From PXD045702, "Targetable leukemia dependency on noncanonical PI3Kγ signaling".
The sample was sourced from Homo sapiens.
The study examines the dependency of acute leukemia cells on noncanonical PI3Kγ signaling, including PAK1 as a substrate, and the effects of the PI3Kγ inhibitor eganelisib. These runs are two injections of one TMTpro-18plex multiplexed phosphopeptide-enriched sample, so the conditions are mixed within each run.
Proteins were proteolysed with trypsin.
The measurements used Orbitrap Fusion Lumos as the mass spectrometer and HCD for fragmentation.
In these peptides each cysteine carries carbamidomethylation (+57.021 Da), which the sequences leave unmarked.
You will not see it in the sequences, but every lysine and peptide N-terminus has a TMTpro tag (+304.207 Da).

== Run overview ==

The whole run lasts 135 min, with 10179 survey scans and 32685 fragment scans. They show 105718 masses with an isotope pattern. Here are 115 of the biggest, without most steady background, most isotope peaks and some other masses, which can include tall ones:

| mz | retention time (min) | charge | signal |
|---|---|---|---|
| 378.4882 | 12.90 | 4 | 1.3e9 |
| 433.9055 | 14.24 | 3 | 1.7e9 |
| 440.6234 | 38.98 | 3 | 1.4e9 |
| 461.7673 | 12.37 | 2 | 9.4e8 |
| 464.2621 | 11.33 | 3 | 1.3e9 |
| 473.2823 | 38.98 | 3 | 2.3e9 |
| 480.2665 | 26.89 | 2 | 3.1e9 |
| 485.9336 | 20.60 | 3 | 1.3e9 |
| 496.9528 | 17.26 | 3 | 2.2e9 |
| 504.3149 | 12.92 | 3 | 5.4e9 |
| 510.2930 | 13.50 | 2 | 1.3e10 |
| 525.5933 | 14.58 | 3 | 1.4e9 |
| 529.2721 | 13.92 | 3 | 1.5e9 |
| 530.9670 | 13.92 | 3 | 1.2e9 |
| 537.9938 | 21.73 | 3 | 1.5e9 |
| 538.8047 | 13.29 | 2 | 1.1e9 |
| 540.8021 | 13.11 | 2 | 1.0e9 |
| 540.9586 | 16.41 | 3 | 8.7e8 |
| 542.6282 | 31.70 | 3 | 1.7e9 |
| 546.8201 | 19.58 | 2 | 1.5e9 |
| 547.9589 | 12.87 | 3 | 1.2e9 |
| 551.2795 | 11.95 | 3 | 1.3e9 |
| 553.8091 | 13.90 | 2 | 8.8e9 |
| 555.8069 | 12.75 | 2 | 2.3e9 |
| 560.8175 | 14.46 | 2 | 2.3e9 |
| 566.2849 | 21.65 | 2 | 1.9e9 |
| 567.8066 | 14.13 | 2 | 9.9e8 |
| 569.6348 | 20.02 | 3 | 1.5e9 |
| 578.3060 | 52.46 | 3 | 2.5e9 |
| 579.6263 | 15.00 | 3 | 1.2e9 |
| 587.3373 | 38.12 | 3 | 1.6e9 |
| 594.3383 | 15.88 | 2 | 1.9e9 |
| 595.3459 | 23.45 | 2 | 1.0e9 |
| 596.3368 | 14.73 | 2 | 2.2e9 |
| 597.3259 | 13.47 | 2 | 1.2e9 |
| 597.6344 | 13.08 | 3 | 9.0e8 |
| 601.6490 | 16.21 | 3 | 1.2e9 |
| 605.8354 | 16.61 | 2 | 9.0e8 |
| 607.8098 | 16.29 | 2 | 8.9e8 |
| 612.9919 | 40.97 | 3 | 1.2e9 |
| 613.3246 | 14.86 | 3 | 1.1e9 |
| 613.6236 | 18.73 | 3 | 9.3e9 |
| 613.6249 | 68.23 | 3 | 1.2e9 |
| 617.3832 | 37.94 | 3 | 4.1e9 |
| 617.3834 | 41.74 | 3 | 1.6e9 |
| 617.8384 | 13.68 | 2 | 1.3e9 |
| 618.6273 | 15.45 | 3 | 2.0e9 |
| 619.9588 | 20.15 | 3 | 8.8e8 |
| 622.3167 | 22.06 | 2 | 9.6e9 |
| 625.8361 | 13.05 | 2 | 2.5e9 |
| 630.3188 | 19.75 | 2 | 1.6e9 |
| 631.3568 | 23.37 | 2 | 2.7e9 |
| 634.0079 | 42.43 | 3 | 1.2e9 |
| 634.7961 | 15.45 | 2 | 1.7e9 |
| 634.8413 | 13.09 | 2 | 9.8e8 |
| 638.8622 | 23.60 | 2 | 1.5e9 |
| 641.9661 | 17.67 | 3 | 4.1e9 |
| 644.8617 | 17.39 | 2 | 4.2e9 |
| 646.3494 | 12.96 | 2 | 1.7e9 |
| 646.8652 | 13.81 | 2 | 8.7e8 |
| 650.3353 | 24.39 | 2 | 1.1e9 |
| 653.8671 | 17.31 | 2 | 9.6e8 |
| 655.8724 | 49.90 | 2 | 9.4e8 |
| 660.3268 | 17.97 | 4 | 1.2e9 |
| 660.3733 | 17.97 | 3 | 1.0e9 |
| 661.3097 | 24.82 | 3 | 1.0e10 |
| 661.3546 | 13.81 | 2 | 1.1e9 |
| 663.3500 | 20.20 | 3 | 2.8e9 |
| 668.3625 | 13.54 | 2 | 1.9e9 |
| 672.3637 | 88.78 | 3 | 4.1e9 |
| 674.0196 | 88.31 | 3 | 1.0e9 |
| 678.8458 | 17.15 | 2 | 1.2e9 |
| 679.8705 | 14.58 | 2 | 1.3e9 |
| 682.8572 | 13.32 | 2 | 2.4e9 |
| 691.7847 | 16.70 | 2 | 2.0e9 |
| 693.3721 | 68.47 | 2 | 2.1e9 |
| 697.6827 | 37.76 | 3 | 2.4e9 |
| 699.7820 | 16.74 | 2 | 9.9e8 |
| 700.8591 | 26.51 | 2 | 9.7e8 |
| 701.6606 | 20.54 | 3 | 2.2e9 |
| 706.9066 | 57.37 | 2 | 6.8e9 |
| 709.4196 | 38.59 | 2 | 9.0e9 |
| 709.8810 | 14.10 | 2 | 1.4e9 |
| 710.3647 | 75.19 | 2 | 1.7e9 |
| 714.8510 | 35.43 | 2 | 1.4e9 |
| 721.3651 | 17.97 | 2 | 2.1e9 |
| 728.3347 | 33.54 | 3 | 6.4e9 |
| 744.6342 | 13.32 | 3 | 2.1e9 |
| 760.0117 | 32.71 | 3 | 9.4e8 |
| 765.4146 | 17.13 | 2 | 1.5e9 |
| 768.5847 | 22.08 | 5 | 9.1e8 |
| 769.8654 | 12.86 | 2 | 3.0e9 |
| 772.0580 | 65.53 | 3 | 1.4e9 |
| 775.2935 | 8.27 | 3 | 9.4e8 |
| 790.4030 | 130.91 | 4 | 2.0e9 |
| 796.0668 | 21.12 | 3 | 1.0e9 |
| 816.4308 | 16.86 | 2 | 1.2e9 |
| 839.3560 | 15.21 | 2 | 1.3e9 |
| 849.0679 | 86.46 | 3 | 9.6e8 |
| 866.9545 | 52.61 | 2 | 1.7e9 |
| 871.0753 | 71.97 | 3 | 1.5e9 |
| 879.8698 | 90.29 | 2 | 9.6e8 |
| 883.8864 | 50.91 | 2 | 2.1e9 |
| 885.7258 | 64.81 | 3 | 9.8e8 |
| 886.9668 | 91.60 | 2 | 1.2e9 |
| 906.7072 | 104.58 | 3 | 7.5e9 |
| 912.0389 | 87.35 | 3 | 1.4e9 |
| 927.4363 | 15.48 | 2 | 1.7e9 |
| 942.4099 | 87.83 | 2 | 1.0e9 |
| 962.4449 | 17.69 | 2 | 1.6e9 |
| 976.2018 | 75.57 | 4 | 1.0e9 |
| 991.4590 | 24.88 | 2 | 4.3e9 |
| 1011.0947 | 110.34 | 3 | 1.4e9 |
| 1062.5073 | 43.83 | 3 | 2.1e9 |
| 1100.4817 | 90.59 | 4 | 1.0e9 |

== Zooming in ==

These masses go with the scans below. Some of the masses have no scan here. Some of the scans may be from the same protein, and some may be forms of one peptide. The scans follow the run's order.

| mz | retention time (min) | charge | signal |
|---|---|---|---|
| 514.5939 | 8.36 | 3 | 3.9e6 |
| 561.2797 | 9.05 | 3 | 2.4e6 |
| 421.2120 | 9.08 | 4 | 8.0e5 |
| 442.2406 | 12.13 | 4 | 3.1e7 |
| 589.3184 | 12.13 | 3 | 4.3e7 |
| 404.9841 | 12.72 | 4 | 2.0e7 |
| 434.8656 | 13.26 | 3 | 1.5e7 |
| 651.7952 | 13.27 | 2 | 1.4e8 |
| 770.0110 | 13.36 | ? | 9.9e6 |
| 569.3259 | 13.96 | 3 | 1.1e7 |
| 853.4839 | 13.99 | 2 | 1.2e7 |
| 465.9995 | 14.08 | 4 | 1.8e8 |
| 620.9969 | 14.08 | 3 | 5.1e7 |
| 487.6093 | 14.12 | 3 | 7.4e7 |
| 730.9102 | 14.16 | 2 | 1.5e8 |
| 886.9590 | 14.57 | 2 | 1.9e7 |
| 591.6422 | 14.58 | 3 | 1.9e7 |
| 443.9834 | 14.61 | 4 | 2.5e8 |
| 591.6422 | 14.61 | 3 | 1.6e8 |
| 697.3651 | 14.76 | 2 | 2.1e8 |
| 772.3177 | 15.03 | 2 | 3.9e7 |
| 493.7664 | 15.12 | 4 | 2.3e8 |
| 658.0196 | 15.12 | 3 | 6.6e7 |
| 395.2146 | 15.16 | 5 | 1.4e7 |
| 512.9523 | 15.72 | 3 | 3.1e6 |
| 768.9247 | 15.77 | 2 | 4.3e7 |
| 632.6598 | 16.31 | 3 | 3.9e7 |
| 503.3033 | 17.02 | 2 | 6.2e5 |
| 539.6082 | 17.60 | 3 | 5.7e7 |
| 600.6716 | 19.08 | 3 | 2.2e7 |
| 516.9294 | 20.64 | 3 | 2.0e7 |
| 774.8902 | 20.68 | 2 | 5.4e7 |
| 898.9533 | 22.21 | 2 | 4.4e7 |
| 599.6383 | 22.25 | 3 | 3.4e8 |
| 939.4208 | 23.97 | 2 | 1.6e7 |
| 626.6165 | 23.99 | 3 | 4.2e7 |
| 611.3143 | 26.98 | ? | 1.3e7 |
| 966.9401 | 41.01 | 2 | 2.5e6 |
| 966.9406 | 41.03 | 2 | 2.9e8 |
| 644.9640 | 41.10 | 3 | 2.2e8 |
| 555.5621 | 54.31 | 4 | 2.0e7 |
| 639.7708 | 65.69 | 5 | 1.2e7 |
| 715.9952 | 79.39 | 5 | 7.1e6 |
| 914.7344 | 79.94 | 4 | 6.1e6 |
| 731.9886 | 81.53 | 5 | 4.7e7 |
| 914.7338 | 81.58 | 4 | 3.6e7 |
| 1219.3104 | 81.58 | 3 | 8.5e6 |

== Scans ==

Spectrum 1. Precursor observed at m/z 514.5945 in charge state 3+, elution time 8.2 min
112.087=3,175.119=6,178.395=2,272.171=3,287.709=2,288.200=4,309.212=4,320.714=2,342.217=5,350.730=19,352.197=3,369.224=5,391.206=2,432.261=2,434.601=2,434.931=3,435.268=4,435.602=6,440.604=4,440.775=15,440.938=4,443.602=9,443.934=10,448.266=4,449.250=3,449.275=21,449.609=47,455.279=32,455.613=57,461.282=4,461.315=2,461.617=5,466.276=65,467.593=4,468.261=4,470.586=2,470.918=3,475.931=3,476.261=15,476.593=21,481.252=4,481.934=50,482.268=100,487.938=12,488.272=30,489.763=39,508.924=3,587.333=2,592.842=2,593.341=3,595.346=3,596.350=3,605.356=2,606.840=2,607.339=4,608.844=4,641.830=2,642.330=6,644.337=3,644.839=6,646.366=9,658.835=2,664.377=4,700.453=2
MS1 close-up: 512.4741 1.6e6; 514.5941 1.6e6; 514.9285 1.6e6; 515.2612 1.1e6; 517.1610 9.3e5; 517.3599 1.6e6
Peaks accounted for:
175.119: y1
272.171: y2
369.224: y3
466.276: y4
461.315: b1
309.212: b2++
352.197: y3-NH3
448.266: y4-H2O
449.250: y4-NH3
646.366: y6-H3PO4
700.453: b3-H3PO4
350.730: b3-H3PO4++
391.206: b3-NH3++
489.763: b5-H3PO4++
481.934: precursor-H3PO4+++
112.087: R-NH3 immonium
What it could be:
  RRT(ph)PT(ph)PPPR: high, 99%
Protein: Serine/arginine repetitive matrix protein 1 (SRRM1, Q8IYB3)

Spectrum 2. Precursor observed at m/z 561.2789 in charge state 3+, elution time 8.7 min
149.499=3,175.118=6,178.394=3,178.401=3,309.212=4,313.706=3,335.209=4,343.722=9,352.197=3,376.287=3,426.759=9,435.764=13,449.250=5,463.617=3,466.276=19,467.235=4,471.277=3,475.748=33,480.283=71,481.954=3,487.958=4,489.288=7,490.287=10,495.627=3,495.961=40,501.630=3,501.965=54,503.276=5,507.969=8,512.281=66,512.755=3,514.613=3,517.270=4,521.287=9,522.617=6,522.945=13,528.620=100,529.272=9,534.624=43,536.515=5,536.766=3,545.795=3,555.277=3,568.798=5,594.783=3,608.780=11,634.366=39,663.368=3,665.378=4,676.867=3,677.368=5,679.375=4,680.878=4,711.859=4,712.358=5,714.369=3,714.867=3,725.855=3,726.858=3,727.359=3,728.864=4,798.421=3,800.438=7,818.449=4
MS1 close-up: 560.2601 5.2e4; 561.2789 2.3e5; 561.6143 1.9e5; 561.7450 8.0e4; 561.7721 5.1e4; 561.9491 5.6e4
Peaks accounted for:
175.118: y1
466.276: y4
634.366: y6
309.212: b2++
608.780: b7++
352.197: y3-NH3
449.250: y4-NH3
800.438: y8-H3PO4
343.722: b3-H3PO4++
475.748: b5-H3PO4++
528.620: precursor-H3PO4+++
555.277: precursor-H2O+++
What it could be:
  RRS(ph)PS(ph)PAPPPR: high, 99%
Protein: Serine/arginine repetitive matrix protein 1 (SRRM1, Q8IYB3)

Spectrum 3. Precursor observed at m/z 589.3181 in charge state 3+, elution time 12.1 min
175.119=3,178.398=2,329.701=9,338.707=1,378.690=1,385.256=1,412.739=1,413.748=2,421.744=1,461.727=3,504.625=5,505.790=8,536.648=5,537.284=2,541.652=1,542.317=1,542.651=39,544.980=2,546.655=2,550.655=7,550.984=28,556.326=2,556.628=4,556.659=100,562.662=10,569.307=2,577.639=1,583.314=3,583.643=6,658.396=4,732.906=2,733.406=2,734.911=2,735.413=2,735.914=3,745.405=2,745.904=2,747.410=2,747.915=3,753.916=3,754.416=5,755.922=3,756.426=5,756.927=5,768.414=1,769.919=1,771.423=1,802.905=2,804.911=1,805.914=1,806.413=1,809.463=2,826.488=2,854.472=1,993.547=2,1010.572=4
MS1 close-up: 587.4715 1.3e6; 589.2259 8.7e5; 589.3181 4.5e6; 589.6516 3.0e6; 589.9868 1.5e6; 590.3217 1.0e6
Peaks accounted for:
175.119: y1
385.256: y3
826.488: y7
413.748: y7++
1010.572: y9
505.790: y9++
378.690: b3++
809.463: y7-NH3
993.547: y9-NH3
658.396: b3-H3PO4
329.701: b3-H3PO4++
421.744: b5-H3PO4++
461.727: b5-H2O++
556.659: precursor-H3PO4+++
583.314: precursor-H2O+++
583.643: precursor-NH3+++
What it could be:
  RQS(ph)PSPSTRPIR: fairly high, 90%
Protein: Serine/arginine repetitive matrix protein 1 (SRRM1, Q8IYB3)

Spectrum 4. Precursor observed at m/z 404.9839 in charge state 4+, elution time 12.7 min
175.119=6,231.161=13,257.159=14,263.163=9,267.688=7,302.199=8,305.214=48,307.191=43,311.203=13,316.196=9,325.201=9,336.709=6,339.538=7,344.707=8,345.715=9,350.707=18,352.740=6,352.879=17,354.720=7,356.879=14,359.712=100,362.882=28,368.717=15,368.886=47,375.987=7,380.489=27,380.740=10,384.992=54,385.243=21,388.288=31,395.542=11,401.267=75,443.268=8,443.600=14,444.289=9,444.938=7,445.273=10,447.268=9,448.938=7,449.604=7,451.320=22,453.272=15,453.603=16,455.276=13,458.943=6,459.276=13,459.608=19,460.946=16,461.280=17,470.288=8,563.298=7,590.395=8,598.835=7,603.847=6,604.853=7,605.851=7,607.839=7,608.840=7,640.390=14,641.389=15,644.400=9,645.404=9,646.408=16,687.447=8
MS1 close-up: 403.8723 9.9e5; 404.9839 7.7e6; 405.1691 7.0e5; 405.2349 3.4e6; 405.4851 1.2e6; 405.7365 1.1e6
Peaks accounted for:
451.320: y1
352.740: y3++
401.267: y4++
231.161: b1++
325.201: b3++
590.395: y2-NH3
687.447: y3-NH3
316.196: b3-H2O++
359.712: b4-H3PO4++
380.489: precursor-H3PO4++++
305.214: cleaved tag
380.740: precursor-H3PO4++++ M+1
What it could be:
  RTSS(ph)PPRK: medium, 70%
  RTS(ph)SPPRK: very low, 25%
Protein: Serine/arginine repetitive matrix protein 1 (SRRM1, Q8IYB3)

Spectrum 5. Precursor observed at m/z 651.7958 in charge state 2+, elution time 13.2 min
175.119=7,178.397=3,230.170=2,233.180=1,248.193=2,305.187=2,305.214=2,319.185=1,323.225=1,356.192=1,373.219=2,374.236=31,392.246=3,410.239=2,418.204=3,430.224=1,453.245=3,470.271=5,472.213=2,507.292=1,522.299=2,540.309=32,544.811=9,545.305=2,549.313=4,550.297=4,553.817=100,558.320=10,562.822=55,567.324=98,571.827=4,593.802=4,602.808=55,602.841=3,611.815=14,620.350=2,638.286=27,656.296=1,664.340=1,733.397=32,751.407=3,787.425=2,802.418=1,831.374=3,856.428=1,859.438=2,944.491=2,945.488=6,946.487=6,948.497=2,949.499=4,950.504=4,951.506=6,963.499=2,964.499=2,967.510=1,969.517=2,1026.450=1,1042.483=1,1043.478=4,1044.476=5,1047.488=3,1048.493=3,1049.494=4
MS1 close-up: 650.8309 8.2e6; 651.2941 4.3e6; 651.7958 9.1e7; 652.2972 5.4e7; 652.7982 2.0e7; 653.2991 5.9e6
Peaks accounted for:
175.119: y1
373.219: y3
470.271: y4
567.324: y5
831.374: y7
472.213: b1
356.192: y3-NH3
453.245: y4-NH3
549.313: y5-H2O
550.297: y5-NH3
733.397: y7-H3PO4
638.286: b3-H3PO4
602.808: precursor-H3PO4++
305.214: cleaved tag
What it could be:
  S(ph)PS(ph)PPPTR: high, 99%
Protein: Serine/arginine repetitive matrix protein 1 (SRRM1, Q8IYB3)

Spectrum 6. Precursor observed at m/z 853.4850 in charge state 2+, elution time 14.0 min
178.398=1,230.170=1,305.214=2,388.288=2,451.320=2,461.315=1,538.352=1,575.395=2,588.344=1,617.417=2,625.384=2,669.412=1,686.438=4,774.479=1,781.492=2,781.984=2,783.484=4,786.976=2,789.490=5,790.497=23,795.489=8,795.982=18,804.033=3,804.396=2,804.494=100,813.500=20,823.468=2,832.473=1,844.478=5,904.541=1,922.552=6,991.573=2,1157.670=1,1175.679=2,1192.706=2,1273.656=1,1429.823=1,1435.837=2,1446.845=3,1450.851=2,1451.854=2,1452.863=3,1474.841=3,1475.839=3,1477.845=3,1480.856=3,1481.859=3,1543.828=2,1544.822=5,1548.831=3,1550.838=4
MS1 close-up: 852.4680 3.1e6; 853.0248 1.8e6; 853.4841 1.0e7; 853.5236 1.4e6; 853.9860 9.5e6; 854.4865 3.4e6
Peaks accounted for:
451.320: y1
538.352: y2
625.384: y3
922.552: y6
461.315: b1
617.417: b2
904.541: y6-H2O
991.573: y7-H3PO4
686.438: b3-H3PO4
783.484: b4-H3PO4
1157.670: b8-H3PO4
804.494: precursor-H3PO4++
844.478: precursor-H2O++
305.214: cleaved tag
What it could be:
  RRS(ph)PSLSSK: high, 99%
Protein: Serine/arginine repetitive matrix protein 1 (SRRM1, Q8IYB3)

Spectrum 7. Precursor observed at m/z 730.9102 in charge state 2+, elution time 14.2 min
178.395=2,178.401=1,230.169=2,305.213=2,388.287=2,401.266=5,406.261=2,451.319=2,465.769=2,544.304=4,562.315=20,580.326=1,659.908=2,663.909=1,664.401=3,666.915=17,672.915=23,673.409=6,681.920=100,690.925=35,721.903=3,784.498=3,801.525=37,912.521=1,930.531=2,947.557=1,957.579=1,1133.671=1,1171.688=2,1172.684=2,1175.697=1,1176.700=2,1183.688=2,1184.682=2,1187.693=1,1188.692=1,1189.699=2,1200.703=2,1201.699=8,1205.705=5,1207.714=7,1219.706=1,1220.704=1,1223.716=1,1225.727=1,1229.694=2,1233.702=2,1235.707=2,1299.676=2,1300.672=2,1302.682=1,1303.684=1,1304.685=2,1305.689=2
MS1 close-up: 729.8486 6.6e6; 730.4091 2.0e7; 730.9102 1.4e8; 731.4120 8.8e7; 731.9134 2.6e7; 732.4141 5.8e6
Peaks accounted for:
451.319: y1
801.525: y4
401.266: y4++
406.261: b1
784.498: y4-NH3
957.579: y6-H3PO4
562.315: b3-H3PO4
912.521: b6-H3PO4
681.920: precursor-H3PO4++
721.903: precursor-H2O++
305.213: cleaved tag
What it could be:
  TSS(ph)PPRK: fairly high, 85%
  TS(ph)SPPRK: very low, 5%
Protein: Serine/arginine repetitive matrix protein 1 (SRRM1, Q8IYB3)

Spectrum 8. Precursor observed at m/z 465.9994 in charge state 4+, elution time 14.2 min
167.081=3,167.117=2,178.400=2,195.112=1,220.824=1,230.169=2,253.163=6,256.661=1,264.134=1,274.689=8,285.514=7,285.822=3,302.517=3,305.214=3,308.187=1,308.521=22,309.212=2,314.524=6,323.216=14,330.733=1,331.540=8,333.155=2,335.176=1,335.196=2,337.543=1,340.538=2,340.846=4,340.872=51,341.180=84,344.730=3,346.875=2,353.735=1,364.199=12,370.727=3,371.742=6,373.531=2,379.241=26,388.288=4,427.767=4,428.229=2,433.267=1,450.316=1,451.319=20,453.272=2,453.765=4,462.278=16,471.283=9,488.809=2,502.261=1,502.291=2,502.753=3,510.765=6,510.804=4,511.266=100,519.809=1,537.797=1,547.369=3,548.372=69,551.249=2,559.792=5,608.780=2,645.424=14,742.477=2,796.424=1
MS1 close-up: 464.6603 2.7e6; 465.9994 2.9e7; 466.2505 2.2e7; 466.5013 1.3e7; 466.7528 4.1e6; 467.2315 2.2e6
Peaks accounted for:
451.319: y1
548.372: y2
274.689: y2++
645.424: y3
323.216: y3++
742.477: y4
371.742: y4++
309.212: b2++
344.730: b3++
428.229: b4++
285.822: b4+++
608.780: b7++
379.241: b4-H3PO4++
427.767: b5-H3PO4++
511.266: b6-H3PO4++
551.249: b6-H2O++
559.792: b7-H3PO4++
167.117: internal-PP-CO
195.112: internal-PP
305.214: cleaved tag
What it could be:
  RRAS(ph)PS(ph)PPPK: high, 99%
Protein: Serine/arginine repetitive matrix protein 1 (SRRM1, Q8IYB3)

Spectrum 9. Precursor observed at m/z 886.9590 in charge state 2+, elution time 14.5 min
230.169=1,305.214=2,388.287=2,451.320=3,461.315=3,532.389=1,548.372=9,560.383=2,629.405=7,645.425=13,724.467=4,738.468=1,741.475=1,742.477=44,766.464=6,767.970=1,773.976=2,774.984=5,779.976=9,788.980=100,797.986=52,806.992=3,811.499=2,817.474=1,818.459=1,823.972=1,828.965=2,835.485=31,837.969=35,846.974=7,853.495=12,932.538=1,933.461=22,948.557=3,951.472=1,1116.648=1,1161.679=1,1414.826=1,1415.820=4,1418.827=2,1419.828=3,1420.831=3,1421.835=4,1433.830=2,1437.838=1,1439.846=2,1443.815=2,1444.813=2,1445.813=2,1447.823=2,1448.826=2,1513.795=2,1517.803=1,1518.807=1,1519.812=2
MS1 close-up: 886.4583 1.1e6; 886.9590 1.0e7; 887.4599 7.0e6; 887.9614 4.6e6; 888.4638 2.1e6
Peaks accounted for:
451.320: y1
548.372: y2
645.425: y3
742.477: y4
461.315: b1
560.383: b2
724.467: y4-H2O
811.499: y5-H3PO4
948.557: y6-H3PO4
629.405: b3-H3PO4
766.464: b4-H3PO4
933.461: b5-H3PO4
532.389: a2
837.969: precursor-H3PO4++
305.214: cleaved tag
What it could be:
  RVS(ph)HS(ph)PPPK: high, 99%
Protein: Serine/arginine repetitive matrix protein 1 (SRRM1, Q8IYB3)

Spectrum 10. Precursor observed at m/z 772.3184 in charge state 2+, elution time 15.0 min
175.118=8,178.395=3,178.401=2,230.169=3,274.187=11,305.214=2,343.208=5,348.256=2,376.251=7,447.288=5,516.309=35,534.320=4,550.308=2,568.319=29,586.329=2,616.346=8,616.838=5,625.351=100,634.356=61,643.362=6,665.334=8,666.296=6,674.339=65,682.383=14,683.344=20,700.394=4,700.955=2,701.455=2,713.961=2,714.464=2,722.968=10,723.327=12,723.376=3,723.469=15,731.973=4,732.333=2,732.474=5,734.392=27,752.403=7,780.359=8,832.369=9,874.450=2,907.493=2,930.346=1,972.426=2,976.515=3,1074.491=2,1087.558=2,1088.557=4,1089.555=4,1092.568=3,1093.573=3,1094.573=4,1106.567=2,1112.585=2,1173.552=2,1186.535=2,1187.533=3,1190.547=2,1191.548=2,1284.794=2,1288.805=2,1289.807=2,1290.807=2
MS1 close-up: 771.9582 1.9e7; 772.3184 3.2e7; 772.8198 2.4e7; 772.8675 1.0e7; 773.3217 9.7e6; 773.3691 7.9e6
Peaks accounted for:
175.118: y1
274.187: y2
666.296: y5
930.346: y7
376.251: b1
447.288: b2
343.208: y3-H3PO4
568.319: y5-H3PO4
832.369: y7-H3PO4
516.309: b3-H3PO4
780.359: b5-H3PO4
348.256: a1
723.327: precursor-H3PO4++
305.214: cleaved tag
What it could be:
  AAS(ph)PS(ph)PQS(ph)VR: high, 99%
Protein: Serine/arginine repetitive matrix protein 1 (SRRM1, Q8IYB3)

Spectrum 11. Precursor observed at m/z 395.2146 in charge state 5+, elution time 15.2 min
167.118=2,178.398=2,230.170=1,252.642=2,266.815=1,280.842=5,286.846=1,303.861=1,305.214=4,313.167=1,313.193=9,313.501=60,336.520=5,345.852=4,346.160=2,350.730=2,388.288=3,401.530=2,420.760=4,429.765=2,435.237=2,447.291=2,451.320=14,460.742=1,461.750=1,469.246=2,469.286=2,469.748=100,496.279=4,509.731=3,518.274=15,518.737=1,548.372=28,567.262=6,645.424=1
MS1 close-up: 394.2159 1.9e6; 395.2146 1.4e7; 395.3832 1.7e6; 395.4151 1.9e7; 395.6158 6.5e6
Peaks accounted for:
451.320: y1
548.372: y2
645.424: y3
266.815: b3+++
435.237: b4++
518.737: b5++
346.160: b5+++
567.262: b6++
350.730: b3-H3PO4++
469.748: b5-H3PO4++
509.731: b5-H2O++
518.274: b6-H3PO4++
305.214: cleaved tag
What it could be:
  RRT(ph)AS(ph)PPPPPK: high, 99%
Protein: Serine/arginine repetitive matrix protein 1 (SRRM1, Q8IYB3)

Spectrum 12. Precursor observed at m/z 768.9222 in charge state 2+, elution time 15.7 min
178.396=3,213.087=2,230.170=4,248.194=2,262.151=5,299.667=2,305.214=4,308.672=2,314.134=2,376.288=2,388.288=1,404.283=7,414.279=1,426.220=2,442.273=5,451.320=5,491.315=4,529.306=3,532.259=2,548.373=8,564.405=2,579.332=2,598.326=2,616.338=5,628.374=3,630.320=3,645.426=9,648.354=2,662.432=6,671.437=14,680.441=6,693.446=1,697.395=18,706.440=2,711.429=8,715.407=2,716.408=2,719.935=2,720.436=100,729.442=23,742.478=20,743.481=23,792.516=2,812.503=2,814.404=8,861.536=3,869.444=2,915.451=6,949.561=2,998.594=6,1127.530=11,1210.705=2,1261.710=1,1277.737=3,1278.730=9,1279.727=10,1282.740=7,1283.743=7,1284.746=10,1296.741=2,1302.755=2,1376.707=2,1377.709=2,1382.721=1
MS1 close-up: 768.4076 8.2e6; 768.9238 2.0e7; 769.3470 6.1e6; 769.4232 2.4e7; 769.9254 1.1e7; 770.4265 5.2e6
Compared with scan 9, the neutral mass is about 236.07 Da lighter. Recurring here: that scan's y1, y2, y3 and y4.
Peaks accounted for:
451.320: y1
548.373: y2
645.426: y3
742.478: y4
404.283: b1
491.315: b2
628.374: b3
697.395: b4-H3PO4
376.288: a1
719.935: precursor-H3PO4++
305.214: cleaved tag
What it could be:
  VSHS(ph)PPPK: high, 99%
Protein: Serine/arginine repetitive matrix protein 1 (SRRM1, Q8IYB3)

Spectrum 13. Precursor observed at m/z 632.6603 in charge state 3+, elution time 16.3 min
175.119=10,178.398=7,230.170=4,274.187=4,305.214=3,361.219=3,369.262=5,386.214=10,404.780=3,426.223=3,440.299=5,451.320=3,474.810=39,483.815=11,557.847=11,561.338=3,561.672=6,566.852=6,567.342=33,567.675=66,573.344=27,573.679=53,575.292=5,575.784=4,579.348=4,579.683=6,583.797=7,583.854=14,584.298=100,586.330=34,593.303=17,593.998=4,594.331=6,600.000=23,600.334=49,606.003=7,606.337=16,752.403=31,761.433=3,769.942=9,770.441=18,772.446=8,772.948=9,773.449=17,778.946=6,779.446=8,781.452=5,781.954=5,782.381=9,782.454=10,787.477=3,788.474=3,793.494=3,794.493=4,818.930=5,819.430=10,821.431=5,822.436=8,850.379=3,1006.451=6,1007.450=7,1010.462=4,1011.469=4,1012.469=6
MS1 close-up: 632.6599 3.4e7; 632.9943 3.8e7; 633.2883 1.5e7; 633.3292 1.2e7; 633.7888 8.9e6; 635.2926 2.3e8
Peaks accounted for:
175.119: y1
274.187: y2
361.219: y3
586.330: y5
850.379: y7
369.262: b1++
404.780: b2++
440.299: b3++
752.403: y7-H3PO4
474.810: b4-H3PO4++
600.000: precursor-H3PO4+++
305.214: cleaved tag
What it could be:
  KAAS(ph)PS(ph)PQSVR: high, 98%
Protein: Serine/arginine repetitive matrix protein 1 (SRRM1, Q8IYB3)

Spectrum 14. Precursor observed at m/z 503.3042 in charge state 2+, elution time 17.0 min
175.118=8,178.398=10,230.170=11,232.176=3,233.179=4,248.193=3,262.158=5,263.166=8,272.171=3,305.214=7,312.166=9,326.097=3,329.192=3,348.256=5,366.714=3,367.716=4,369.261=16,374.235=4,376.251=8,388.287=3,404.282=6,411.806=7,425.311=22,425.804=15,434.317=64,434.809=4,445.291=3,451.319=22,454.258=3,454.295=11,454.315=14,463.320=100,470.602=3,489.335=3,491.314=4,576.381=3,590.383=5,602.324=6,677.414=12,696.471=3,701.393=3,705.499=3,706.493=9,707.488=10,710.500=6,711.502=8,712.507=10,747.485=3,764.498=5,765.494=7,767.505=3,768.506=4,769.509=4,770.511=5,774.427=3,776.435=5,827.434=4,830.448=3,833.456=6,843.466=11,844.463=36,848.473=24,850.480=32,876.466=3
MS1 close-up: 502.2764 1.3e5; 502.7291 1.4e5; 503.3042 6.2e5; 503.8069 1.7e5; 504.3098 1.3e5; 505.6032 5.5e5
Peaks accounted for:
175.118: y1
329.192: y3
602.324: y6
404.282: b1
491.314: b2
590.383: b3
677.414: b4
312.166: y3-NH3
463.320: a2
305.214: cleaved tag
What it could be:
  VSVSPGR: fairly high, 95%
Protein: Serine/arginine repetitive matrix protein 1 (SRRM1, Q8IYB3)

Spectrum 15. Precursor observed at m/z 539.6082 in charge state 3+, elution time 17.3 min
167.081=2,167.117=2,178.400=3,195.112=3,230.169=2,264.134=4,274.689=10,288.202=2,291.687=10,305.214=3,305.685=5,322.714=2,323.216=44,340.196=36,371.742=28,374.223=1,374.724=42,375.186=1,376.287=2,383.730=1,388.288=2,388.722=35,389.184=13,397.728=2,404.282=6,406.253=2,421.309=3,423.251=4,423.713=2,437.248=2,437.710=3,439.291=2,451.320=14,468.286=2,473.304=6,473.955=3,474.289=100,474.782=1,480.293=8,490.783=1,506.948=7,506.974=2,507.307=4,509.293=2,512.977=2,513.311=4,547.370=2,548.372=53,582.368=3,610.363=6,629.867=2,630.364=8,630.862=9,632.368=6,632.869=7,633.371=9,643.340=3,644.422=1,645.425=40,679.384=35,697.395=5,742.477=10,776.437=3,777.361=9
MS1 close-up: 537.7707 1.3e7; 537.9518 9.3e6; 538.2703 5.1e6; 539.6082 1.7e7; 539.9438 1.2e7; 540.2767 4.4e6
Compared with scan 12, the neutral mass is about 79.97 Da heavier. The peaks in common include scan 12's b1, y1, y2, y3 and y4.
Peaks accounted for:
451.320: y1
548.372: y2
274.689: y2++
645.425: y3
323.216: y3++
742.477: y4
371.742: y4++
404.282: b1
406.253: y5-H3PO4++
474.782: y6-H3PO4++
473.304: b2-H3PO4
610.363: b3-H3PO4
305.685: b3-H3PO4++
777.361: b4-H3PO4
389.184: b4-H3PO4++
437.710: b5-H3PO4++
376.287: a1
506.948: precursor-H3PO4+++
167.117: internal-PP-CO
195.112: internal-PP
305.214: cleaved tag
What it could be:
  VS(ph)HS(ph)PPPK: high, 99%
Protein: Serine/arginine repetitive matrix protein 1 (SRRM1, Q8IYB3)

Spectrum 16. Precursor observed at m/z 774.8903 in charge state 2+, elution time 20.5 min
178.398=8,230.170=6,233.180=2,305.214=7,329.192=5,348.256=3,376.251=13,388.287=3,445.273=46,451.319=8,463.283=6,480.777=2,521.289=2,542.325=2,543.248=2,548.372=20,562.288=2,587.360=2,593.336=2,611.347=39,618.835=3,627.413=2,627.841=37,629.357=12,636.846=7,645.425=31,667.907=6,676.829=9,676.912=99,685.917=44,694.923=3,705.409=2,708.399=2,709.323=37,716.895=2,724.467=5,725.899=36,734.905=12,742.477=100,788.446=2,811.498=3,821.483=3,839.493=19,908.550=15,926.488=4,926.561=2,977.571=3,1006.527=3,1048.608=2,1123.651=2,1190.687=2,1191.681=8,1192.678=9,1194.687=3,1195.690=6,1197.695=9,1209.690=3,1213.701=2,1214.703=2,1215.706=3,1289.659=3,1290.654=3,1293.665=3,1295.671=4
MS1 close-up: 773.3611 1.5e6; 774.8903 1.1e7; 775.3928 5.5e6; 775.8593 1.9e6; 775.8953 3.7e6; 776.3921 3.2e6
Compared with scan 8, this peptide measures about 312.20 Da lighter. Recurring here: scan 8's y1, y2, y3 and y4.
Peaks accounted for:
451.319: y1
548.372: y2
645.425: y3
742.477: y4
1006.527: y6
376.251: b1
543.248: b2
627.413: y3-H2O
724.467: y4-H2O
811.498: y5-H3PO4
908.550: y6-H3PO4
445.273: b2-H3PO4
542.325: b3-H3PO4
709.323: b4-H3PO4
348.256: a1
725.899: precursor-H3PO4++
305.214: cleaved tag
What it could be:
  AS(ph)PS(ph)PPPK: high, 99%
Protein: Serine/arginine repetitive matrix protein 1 (SRRM1, Q8IYB3)

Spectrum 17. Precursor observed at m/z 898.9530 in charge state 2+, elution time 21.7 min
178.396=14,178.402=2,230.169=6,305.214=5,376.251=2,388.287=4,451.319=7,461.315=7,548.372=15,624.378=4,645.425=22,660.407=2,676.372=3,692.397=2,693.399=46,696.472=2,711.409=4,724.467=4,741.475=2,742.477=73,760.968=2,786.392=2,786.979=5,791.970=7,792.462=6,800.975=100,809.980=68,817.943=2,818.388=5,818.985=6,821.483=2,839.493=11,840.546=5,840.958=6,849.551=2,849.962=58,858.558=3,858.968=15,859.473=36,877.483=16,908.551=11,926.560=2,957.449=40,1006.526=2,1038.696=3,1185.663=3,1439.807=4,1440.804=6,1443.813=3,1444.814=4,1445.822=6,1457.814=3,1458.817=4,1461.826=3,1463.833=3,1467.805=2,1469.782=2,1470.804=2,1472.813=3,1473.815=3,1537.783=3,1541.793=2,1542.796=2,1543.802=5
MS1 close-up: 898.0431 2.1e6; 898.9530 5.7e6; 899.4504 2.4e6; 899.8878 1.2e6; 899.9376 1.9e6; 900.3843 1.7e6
Peaks accounted for:
451.319: y1
548.372: y2
645.425: y3
742.477: y4
1006.526: y6
461.315: b1
624.378: b2
724.467: y4-H2O
908.551: y6-H3PO4
693.399: b3-H3PO4
957.449: b5-H3PO4
849.962: precursor-H3PO4++
305.214: cleaved tag
What it could be:
  RYS(ph)PS(ph)PPPK: high, 99%
Protein: Serine/arginine repetitive matrix protein 1 (SRRM1, Q8IYB3)

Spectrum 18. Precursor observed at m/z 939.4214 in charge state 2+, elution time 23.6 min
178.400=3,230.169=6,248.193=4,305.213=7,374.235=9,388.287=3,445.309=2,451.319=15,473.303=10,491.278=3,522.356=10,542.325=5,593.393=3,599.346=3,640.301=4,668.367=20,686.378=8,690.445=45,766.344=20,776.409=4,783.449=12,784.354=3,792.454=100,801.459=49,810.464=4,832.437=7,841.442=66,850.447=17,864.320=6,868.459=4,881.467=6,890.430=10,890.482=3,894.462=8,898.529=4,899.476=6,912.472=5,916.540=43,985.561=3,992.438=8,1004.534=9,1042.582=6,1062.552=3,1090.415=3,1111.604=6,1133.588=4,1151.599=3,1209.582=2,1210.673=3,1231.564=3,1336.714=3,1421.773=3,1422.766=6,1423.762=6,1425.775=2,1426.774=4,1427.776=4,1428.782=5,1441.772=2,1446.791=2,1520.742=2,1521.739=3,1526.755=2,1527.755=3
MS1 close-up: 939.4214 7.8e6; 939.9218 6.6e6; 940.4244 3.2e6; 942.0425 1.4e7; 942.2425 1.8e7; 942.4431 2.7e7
Peaks accounted for:
451.319: y1
522.356: y2
593.393: y3
690.445: y4
916.540: y6
898.529: y6-H2O
985.561: y7-H3PO4
1042.582: y8-H3PO4
1209.582: y9-H3PO4
473.303: b2-H3PO4
640.301: b3-H3PO4
864.320: b5-H3PO4
1090.415: b7-H3PO4
890.430: precursor-H3PO4++
305.213: cleaved tag
What it could be:
  S(ph)VS(ph)GS(ph)PEPAAK: high, 99%
Protein: Serine/arginine repetitive matrix protein 1 (SRRM1, Q8IYB3)

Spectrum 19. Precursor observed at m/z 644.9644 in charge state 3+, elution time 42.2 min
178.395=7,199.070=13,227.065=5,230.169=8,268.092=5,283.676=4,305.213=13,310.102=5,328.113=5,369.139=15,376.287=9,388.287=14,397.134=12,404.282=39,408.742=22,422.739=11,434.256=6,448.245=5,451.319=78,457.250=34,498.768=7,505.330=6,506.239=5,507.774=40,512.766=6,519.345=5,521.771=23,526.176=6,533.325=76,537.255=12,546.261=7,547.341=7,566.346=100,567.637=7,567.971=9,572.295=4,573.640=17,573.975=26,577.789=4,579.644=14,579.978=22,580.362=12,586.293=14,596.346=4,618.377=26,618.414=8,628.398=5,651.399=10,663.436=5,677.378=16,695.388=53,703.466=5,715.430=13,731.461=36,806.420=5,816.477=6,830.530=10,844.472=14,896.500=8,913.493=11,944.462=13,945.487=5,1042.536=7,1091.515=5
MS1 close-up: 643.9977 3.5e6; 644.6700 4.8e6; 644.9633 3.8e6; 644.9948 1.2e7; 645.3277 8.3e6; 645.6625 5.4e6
Peaks accounted for:
451.319: y1
566.346: y2
283.676: y2++
695.388: y3
404.282: b1
533.325: b2
677.378: y3-H2O
806.420: y4-H2O
628.398: b3-H2O
715.430: b4-H3PO4
844.472: b5-H3PO4
376.287: a1
505.330: a2
618.414: a3
305.213: cleaved tag
What it could be:
  VELS(ph)ES(ph)EEDK: high, 99%
Protein: Serine/arginine repetitive matrix protein 1 (SRRM1, Q8IYB3)

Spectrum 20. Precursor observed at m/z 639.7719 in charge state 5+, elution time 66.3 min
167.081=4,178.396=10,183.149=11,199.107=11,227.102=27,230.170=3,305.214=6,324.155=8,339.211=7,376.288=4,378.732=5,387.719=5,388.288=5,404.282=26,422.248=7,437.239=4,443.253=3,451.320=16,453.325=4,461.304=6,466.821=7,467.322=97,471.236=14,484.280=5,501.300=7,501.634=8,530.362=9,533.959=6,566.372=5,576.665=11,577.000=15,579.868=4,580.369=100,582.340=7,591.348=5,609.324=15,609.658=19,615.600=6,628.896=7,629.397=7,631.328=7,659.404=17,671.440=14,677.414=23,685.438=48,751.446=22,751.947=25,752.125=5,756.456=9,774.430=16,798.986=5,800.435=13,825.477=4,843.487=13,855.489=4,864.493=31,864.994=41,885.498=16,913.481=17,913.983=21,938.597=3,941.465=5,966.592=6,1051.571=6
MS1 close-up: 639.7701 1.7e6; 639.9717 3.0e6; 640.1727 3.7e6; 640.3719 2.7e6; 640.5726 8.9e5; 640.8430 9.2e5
Peaks accounted for:
451.320: y1
677.414: y3
339.211: y3++
941.465: y5
471.236: y5++
800.435: y8++
533.959: y8+++
913.481: y10++
609.324: y10+++
404.282: b1
467.322: b3++
628.896: b6++
685.438: b7++
752.125: b12+++
659.404: y3-H2O
843.487: y5-H3PO4
422.248: y5-H3PO4++
751.446: y8-H3PO4++
864.493: y10-H3PO4++
376.288: a1
199.107: internal-PE-CO
227.102: internal-PE
324.155: internal-PEP
437.239: internal-PEPI
530.362: internal-PK
756.456: internal-PKPE
885.498: internal-PEPKE
966.592: internal-PKPEPI
305.214: cleaved tag
609.658: y10+++ M+1
629.397: b6++ M+1
751.947: y8-H3PO4++ M+1
864.994: y10-H3PO4++ M+1
913.983: y10++ M+1
What it could be:
  VPKPEPIPEPKEPS(ph)PEK: high, 98%
Protein: Serine/arginine repetitive matrix protein 1 (SRRM1, Q8IYB3)

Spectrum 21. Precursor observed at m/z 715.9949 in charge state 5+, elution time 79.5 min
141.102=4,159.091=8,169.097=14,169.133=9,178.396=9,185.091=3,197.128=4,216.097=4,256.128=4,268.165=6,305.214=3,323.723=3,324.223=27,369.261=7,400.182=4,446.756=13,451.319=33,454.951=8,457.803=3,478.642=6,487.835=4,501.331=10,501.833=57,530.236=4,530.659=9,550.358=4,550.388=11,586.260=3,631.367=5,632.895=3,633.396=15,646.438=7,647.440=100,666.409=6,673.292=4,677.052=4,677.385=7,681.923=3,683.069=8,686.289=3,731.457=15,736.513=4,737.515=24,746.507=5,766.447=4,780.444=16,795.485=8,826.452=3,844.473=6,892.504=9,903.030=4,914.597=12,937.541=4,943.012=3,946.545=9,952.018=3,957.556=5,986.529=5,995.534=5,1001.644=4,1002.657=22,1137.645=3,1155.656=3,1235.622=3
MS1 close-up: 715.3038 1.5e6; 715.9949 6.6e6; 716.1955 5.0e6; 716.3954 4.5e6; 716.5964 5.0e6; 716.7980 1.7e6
Peaks accounted for:
451.319: y1
550.388: y2
647.440: y3
324.223: y3++
746.507: y4
914.597: y6
457.803: y6++
737.515: b1
369.261: b1++
1002.657: b4
501.833: b4++
550.358: b5++
780.444: b9++
844.473: b10++
952.018: b12++
995.534: b13++
633.396: b7-H3PO4++
681.923: b8-H3PO4++
731.457: b9-H3PO4++
795.485: b10-H3PO4++
903.030: b12-H3PO4++
943.012: b12-H2O++
946.545: b13-H3PO4++
986.529: b13-H2O++
141.102: internal-PA-CO
169.097: internal-PA
169.133: internal-PV-CO
185.091: internal-SP
197.128: internal-PV
216.097: internal-QS
256.128: internal-SPA
268.165: internal-PAV
400.182: internal-SQSP
586.260: internal-PSTNW
673.292: internal-PSTNWS
686.289: internal-PPS(ph)PVQ
159.091: W immonium
305.214: cleaved tag
What it could be:
  KPPAPPS(ph)PVQSQSPSTNWSPAVPVK: high, 99%
Protein: Serine/arginine repetitive matrix protein 1 (SRRM1, Q8IYB3)

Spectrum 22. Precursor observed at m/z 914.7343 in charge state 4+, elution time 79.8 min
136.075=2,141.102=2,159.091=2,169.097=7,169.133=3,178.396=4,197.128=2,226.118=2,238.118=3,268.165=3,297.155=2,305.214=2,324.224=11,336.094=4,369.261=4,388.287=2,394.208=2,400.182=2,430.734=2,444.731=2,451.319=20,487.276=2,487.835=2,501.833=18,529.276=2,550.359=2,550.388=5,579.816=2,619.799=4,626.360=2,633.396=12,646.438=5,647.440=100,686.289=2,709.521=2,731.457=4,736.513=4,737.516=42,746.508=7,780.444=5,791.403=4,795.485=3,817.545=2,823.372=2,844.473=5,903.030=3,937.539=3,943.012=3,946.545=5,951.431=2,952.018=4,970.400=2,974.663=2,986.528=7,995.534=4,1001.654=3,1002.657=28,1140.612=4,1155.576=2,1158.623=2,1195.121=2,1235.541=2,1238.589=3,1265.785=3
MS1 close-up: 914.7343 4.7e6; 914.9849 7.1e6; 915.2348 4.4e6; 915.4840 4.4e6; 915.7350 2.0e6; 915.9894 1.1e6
Compared with scan 21, this peptide measures about 79.97 Da heavier. The peaks in common include that scan's b10++, b12++, b13++, y1, y2, y3, y3++ and y4.
Peaks accounted for:
451.319: y1
550.388: y2
647.440: y3
324.224: y3++
746.508: y4
817.545: y5
737.516: b1
369.261: b1++
1002.657: b4
501.833: b4++
550.359: b5++
780.444: b9++
844.473: b10++
952.018: b12++
995.534: b13++
1195.121: b17++
1265.785: b7-H3PO4
633.396: b7-H3PO4++
731.457: b9-H3PO4++
795.485: b10-H3PO4++
903.030: b12-H3PO4++
943.012: b12-H2O++
946.545: b13-H3PO4++
986.528: b13-H2O++
709.521: a1
974.663: a4
141.102: internal-PA-CO
169.097: internal-PA
169.133: internal-PV-CO
197.128: internal-PV
268.165: internal-PAV
336.094: internal-S(ph)PA
400.182: internal-SQSP
686.289: internal-PPS(ph)PVQ
159.091: W immonium
305.214: cleaved tag
What it could be:
  KPPAPPS(ph)PVQSQSPSTNWS(ph)PAVPVK: fairly high, 90%
Protein: Serine/arginine repetitive matrix protein 1 (SRRM1, Q8IYB3)

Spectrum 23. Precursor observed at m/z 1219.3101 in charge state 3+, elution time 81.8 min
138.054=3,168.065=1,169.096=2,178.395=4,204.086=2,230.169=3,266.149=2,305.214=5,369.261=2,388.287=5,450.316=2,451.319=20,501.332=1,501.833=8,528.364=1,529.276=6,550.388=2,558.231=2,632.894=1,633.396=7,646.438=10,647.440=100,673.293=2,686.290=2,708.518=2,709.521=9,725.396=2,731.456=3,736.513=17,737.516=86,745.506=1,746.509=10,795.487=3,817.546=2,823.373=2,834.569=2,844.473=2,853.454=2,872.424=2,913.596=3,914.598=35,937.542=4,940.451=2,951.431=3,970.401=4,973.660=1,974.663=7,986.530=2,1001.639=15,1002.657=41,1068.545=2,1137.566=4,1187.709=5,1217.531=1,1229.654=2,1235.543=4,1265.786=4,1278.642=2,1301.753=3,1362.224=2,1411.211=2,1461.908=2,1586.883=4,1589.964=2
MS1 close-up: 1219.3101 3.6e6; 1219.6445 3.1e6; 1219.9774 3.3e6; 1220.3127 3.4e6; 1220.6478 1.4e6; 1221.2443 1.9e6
The same neutral mass as scan 22, at another charge, but 2 min later. A modification may sit on another residue here, which would move the fragments between the two sites. The peaks in common include that scan's b4, b4++, b10++, y1, y2, y3, y4 and y5.
Peaks accounted for:
451.319: y1
550.388: y2
647.440: y3
746.509: y4
817.546: y5
914.598: y6
1001.639: y7
1187.709: y8
1301.753: y9
1586.883: y12
737.516: b1
369.261: b1++
834.569: b2
1002.657: b4
501.833: b4++
844.473: b10++
1278.642: y21-H3PO4++
1265.786: b7-H3PO4
633.396: b7-H3PO4++
1461.908: b9-H3PO4
731.456: b9-H3PO4++
1589.964: b10-H3PO4
795.487: b10-H3PO4++
986.530: b13-H3PO4++
709.521: a1
974.663: a4
169.096: internal-PA
266.149: internal-PPA
558.231: internal-PPS(ph)PV
673.293: internal-PSTNWS
686.290: internal-PPS(ph)PVQ
305.214: cleaved tag
What it could be:
  KPPAPPS(ph)PVQSQS(ph)PSTNWSPAVPVK: fairly high, 90%
  KPPAPPS(ph)PVQS(ph)QSPSTNWSPAVPVK: very low, 10%
Protein: Serine/arginine repetitive matrix protein 1 (SRRM1, Q8IYB3)

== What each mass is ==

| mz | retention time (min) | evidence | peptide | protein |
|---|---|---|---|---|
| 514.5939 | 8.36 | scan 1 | RRT(ph)PT(ph)PPPR | SRRM1 |
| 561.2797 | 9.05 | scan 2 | RRS(ph)PS(ph)PAPPPR | SRRM1 |
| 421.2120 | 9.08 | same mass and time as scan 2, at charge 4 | RRS(ph)PS(ph)PAPPPR | SRRM1 |
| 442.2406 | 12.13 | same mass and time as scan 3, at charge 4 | RQS(ph)PSPSTRPIR | SRRM1 |
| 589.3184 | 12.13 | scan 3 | RQS(ph)PSPSTRPIR | SRRM1 |
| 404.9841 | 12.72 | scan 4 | RTSS(ph)PPRK (site uncertain) | SRRM1 |
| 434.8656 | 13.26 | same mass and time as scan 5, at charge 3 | S(ph)PS(ph)PPPTR | SRRM1 |
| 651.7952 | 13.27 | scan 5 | S(ph)PS(ph)PPPTR | SRRM1 |
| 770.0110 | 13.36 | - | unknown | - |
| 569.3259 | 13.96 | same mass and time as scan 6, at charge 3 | RRS(ph)PSLSSK | SRRM1 |
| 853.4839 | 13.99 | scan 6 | RRS(ph)PSLSSK | SRRM1 |
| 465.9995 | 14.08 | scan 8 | RRAS(ph)PS(ph)PPPK | SRRM1 |
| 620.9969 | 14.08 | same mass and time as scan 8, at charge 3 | RRAS(ph)PS(ph)PPPK | SRRM1 |
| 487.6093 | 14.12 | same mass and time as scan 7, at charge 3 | TSS(ph)PPRK (site uncertain) | SRRM1 |
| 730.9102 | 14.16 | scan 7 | TSS(ph)PPRK (site uncertain) | SRRM1 |
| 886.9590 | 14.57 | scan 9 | RVS(ph)HS(ph)PPPK | SRRM1 |
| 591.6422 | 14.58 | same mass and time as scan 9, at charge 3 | RVS(ph)HS(ph)PPPK | SRRM1 |
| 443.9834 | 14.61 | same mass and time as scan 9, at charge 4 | RVS(ph)HS(ph)PPPK | SRRM1 |
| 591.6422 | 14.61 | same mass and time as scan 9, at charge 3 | RVS(ph)HS(ph)PPPK | SRRM1 |
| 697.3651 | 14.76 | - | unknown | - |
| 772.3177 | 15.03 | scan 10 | AAS(ph)PS(ph)PQS(ph)VR | SRRM1 |
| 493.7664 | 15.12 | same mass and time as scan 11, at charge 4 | RRT(ph)AS(ph)PPPPPK | SRRM1 |
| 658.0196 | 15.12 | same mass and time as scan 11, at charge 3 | RRT(ph)AS(ph)PPPPPK | SRRM1 |
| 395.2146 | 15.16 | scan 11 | RRT(ph)AS(ph)PPPPPK | SRRM1 |
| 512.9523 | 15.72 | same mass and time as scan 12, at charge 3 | VSHS(ph)PPPK | SRRM1 |
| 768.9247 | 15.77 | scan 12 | VSHS(ph)PPPK | SRRM1 |
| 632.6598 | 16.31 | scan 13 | KAAS(ph)PS(ph)PQSVR | SRRM1 |
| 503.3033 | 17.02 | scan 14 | VSVSPGR | SRRM1 |
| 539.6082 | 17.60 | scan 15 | VS(ph)HS(ph)PPPK | SRRM1 |
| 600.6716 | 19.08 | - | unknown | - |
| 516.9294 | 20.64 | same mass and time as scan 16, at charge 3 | AS(ph)PS(ph)PPPK | SRRM1 |
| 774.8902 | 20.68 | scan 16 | AS(ph)PS(ph)PPPK | SRRM1 |
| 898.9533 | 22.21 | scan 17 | RYS(ph)PS(ph)PPPK | SRRM1 |
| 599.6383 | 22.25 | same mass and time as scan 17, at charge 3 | RYS(ph)PS(ph)PPPK | SRRM1 |
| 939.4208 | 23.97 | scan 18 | S(ph)VS(ph)GS(ph)PEPAAK | SRRM1 |
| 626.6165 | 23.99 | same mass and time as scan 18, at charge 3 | S(ph)VS(ph)GS(ph)PEPAAK | SRRM1 |
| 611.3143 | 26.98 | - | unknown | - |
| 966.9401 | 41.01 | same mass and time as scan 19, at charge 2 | VELS(ph)ES(ph)EEDK | SRRM1 |
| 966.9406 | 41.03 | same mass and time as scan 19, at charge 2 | VELS(ph)ES(ph)EEDK | SRRM1 |
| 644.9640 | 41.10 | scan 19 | VELS(ph)ES(ph)EEDK | SRRM1 |
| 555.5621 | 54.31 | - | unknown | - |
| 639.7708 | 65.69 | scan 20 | VPKPEPIPEPKEPS(ph)PEK | SRRM1 |
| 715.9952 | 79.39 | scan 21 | KPPAPPS(ph)PVQSQSPSTNWSPAVPVK | SRRM1 |
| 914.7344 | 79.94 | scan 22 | KPPAPPS(ph)PVQSQSPSTNWS(ph)PAVPVK | SRRM1 |
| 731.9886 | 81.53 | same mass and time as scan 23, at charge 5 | KPPAPPS(ph)PVQSQS(ph)PSTNWSPAVPVK (site uncertain) | SRRM1 |
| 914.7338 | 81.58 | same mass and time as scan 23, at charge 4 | KPPAPPS(ph)PVQSQS(ph)PSTNWSPAVPVK (site uncertain) | SRRM1 |
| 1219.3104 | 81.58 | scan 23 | KPPAPPS(ph)PVQSQS(ph)PSTNWSPAVPVK (site uncertain) | SRRM1 |

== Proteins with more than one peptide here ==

- Scans 1, 2, 3, 4, 5, 6, 7, 8, 9, 10, 11, 12, 13, 14, 15, 16, 17, 18, 19, 20, 21, 22 and 23: 20 peptides of Serine/arginine repetitive matrix protein 1 (SRRM1, Q8IYB3). These scans cover residues 247-263, 377-384, 428-434, 460-469, 549-556, 558-568, 570-578, 603-632, 634-642, 651-659, 711-722, 735-745 and 752-787 of its 904 residues.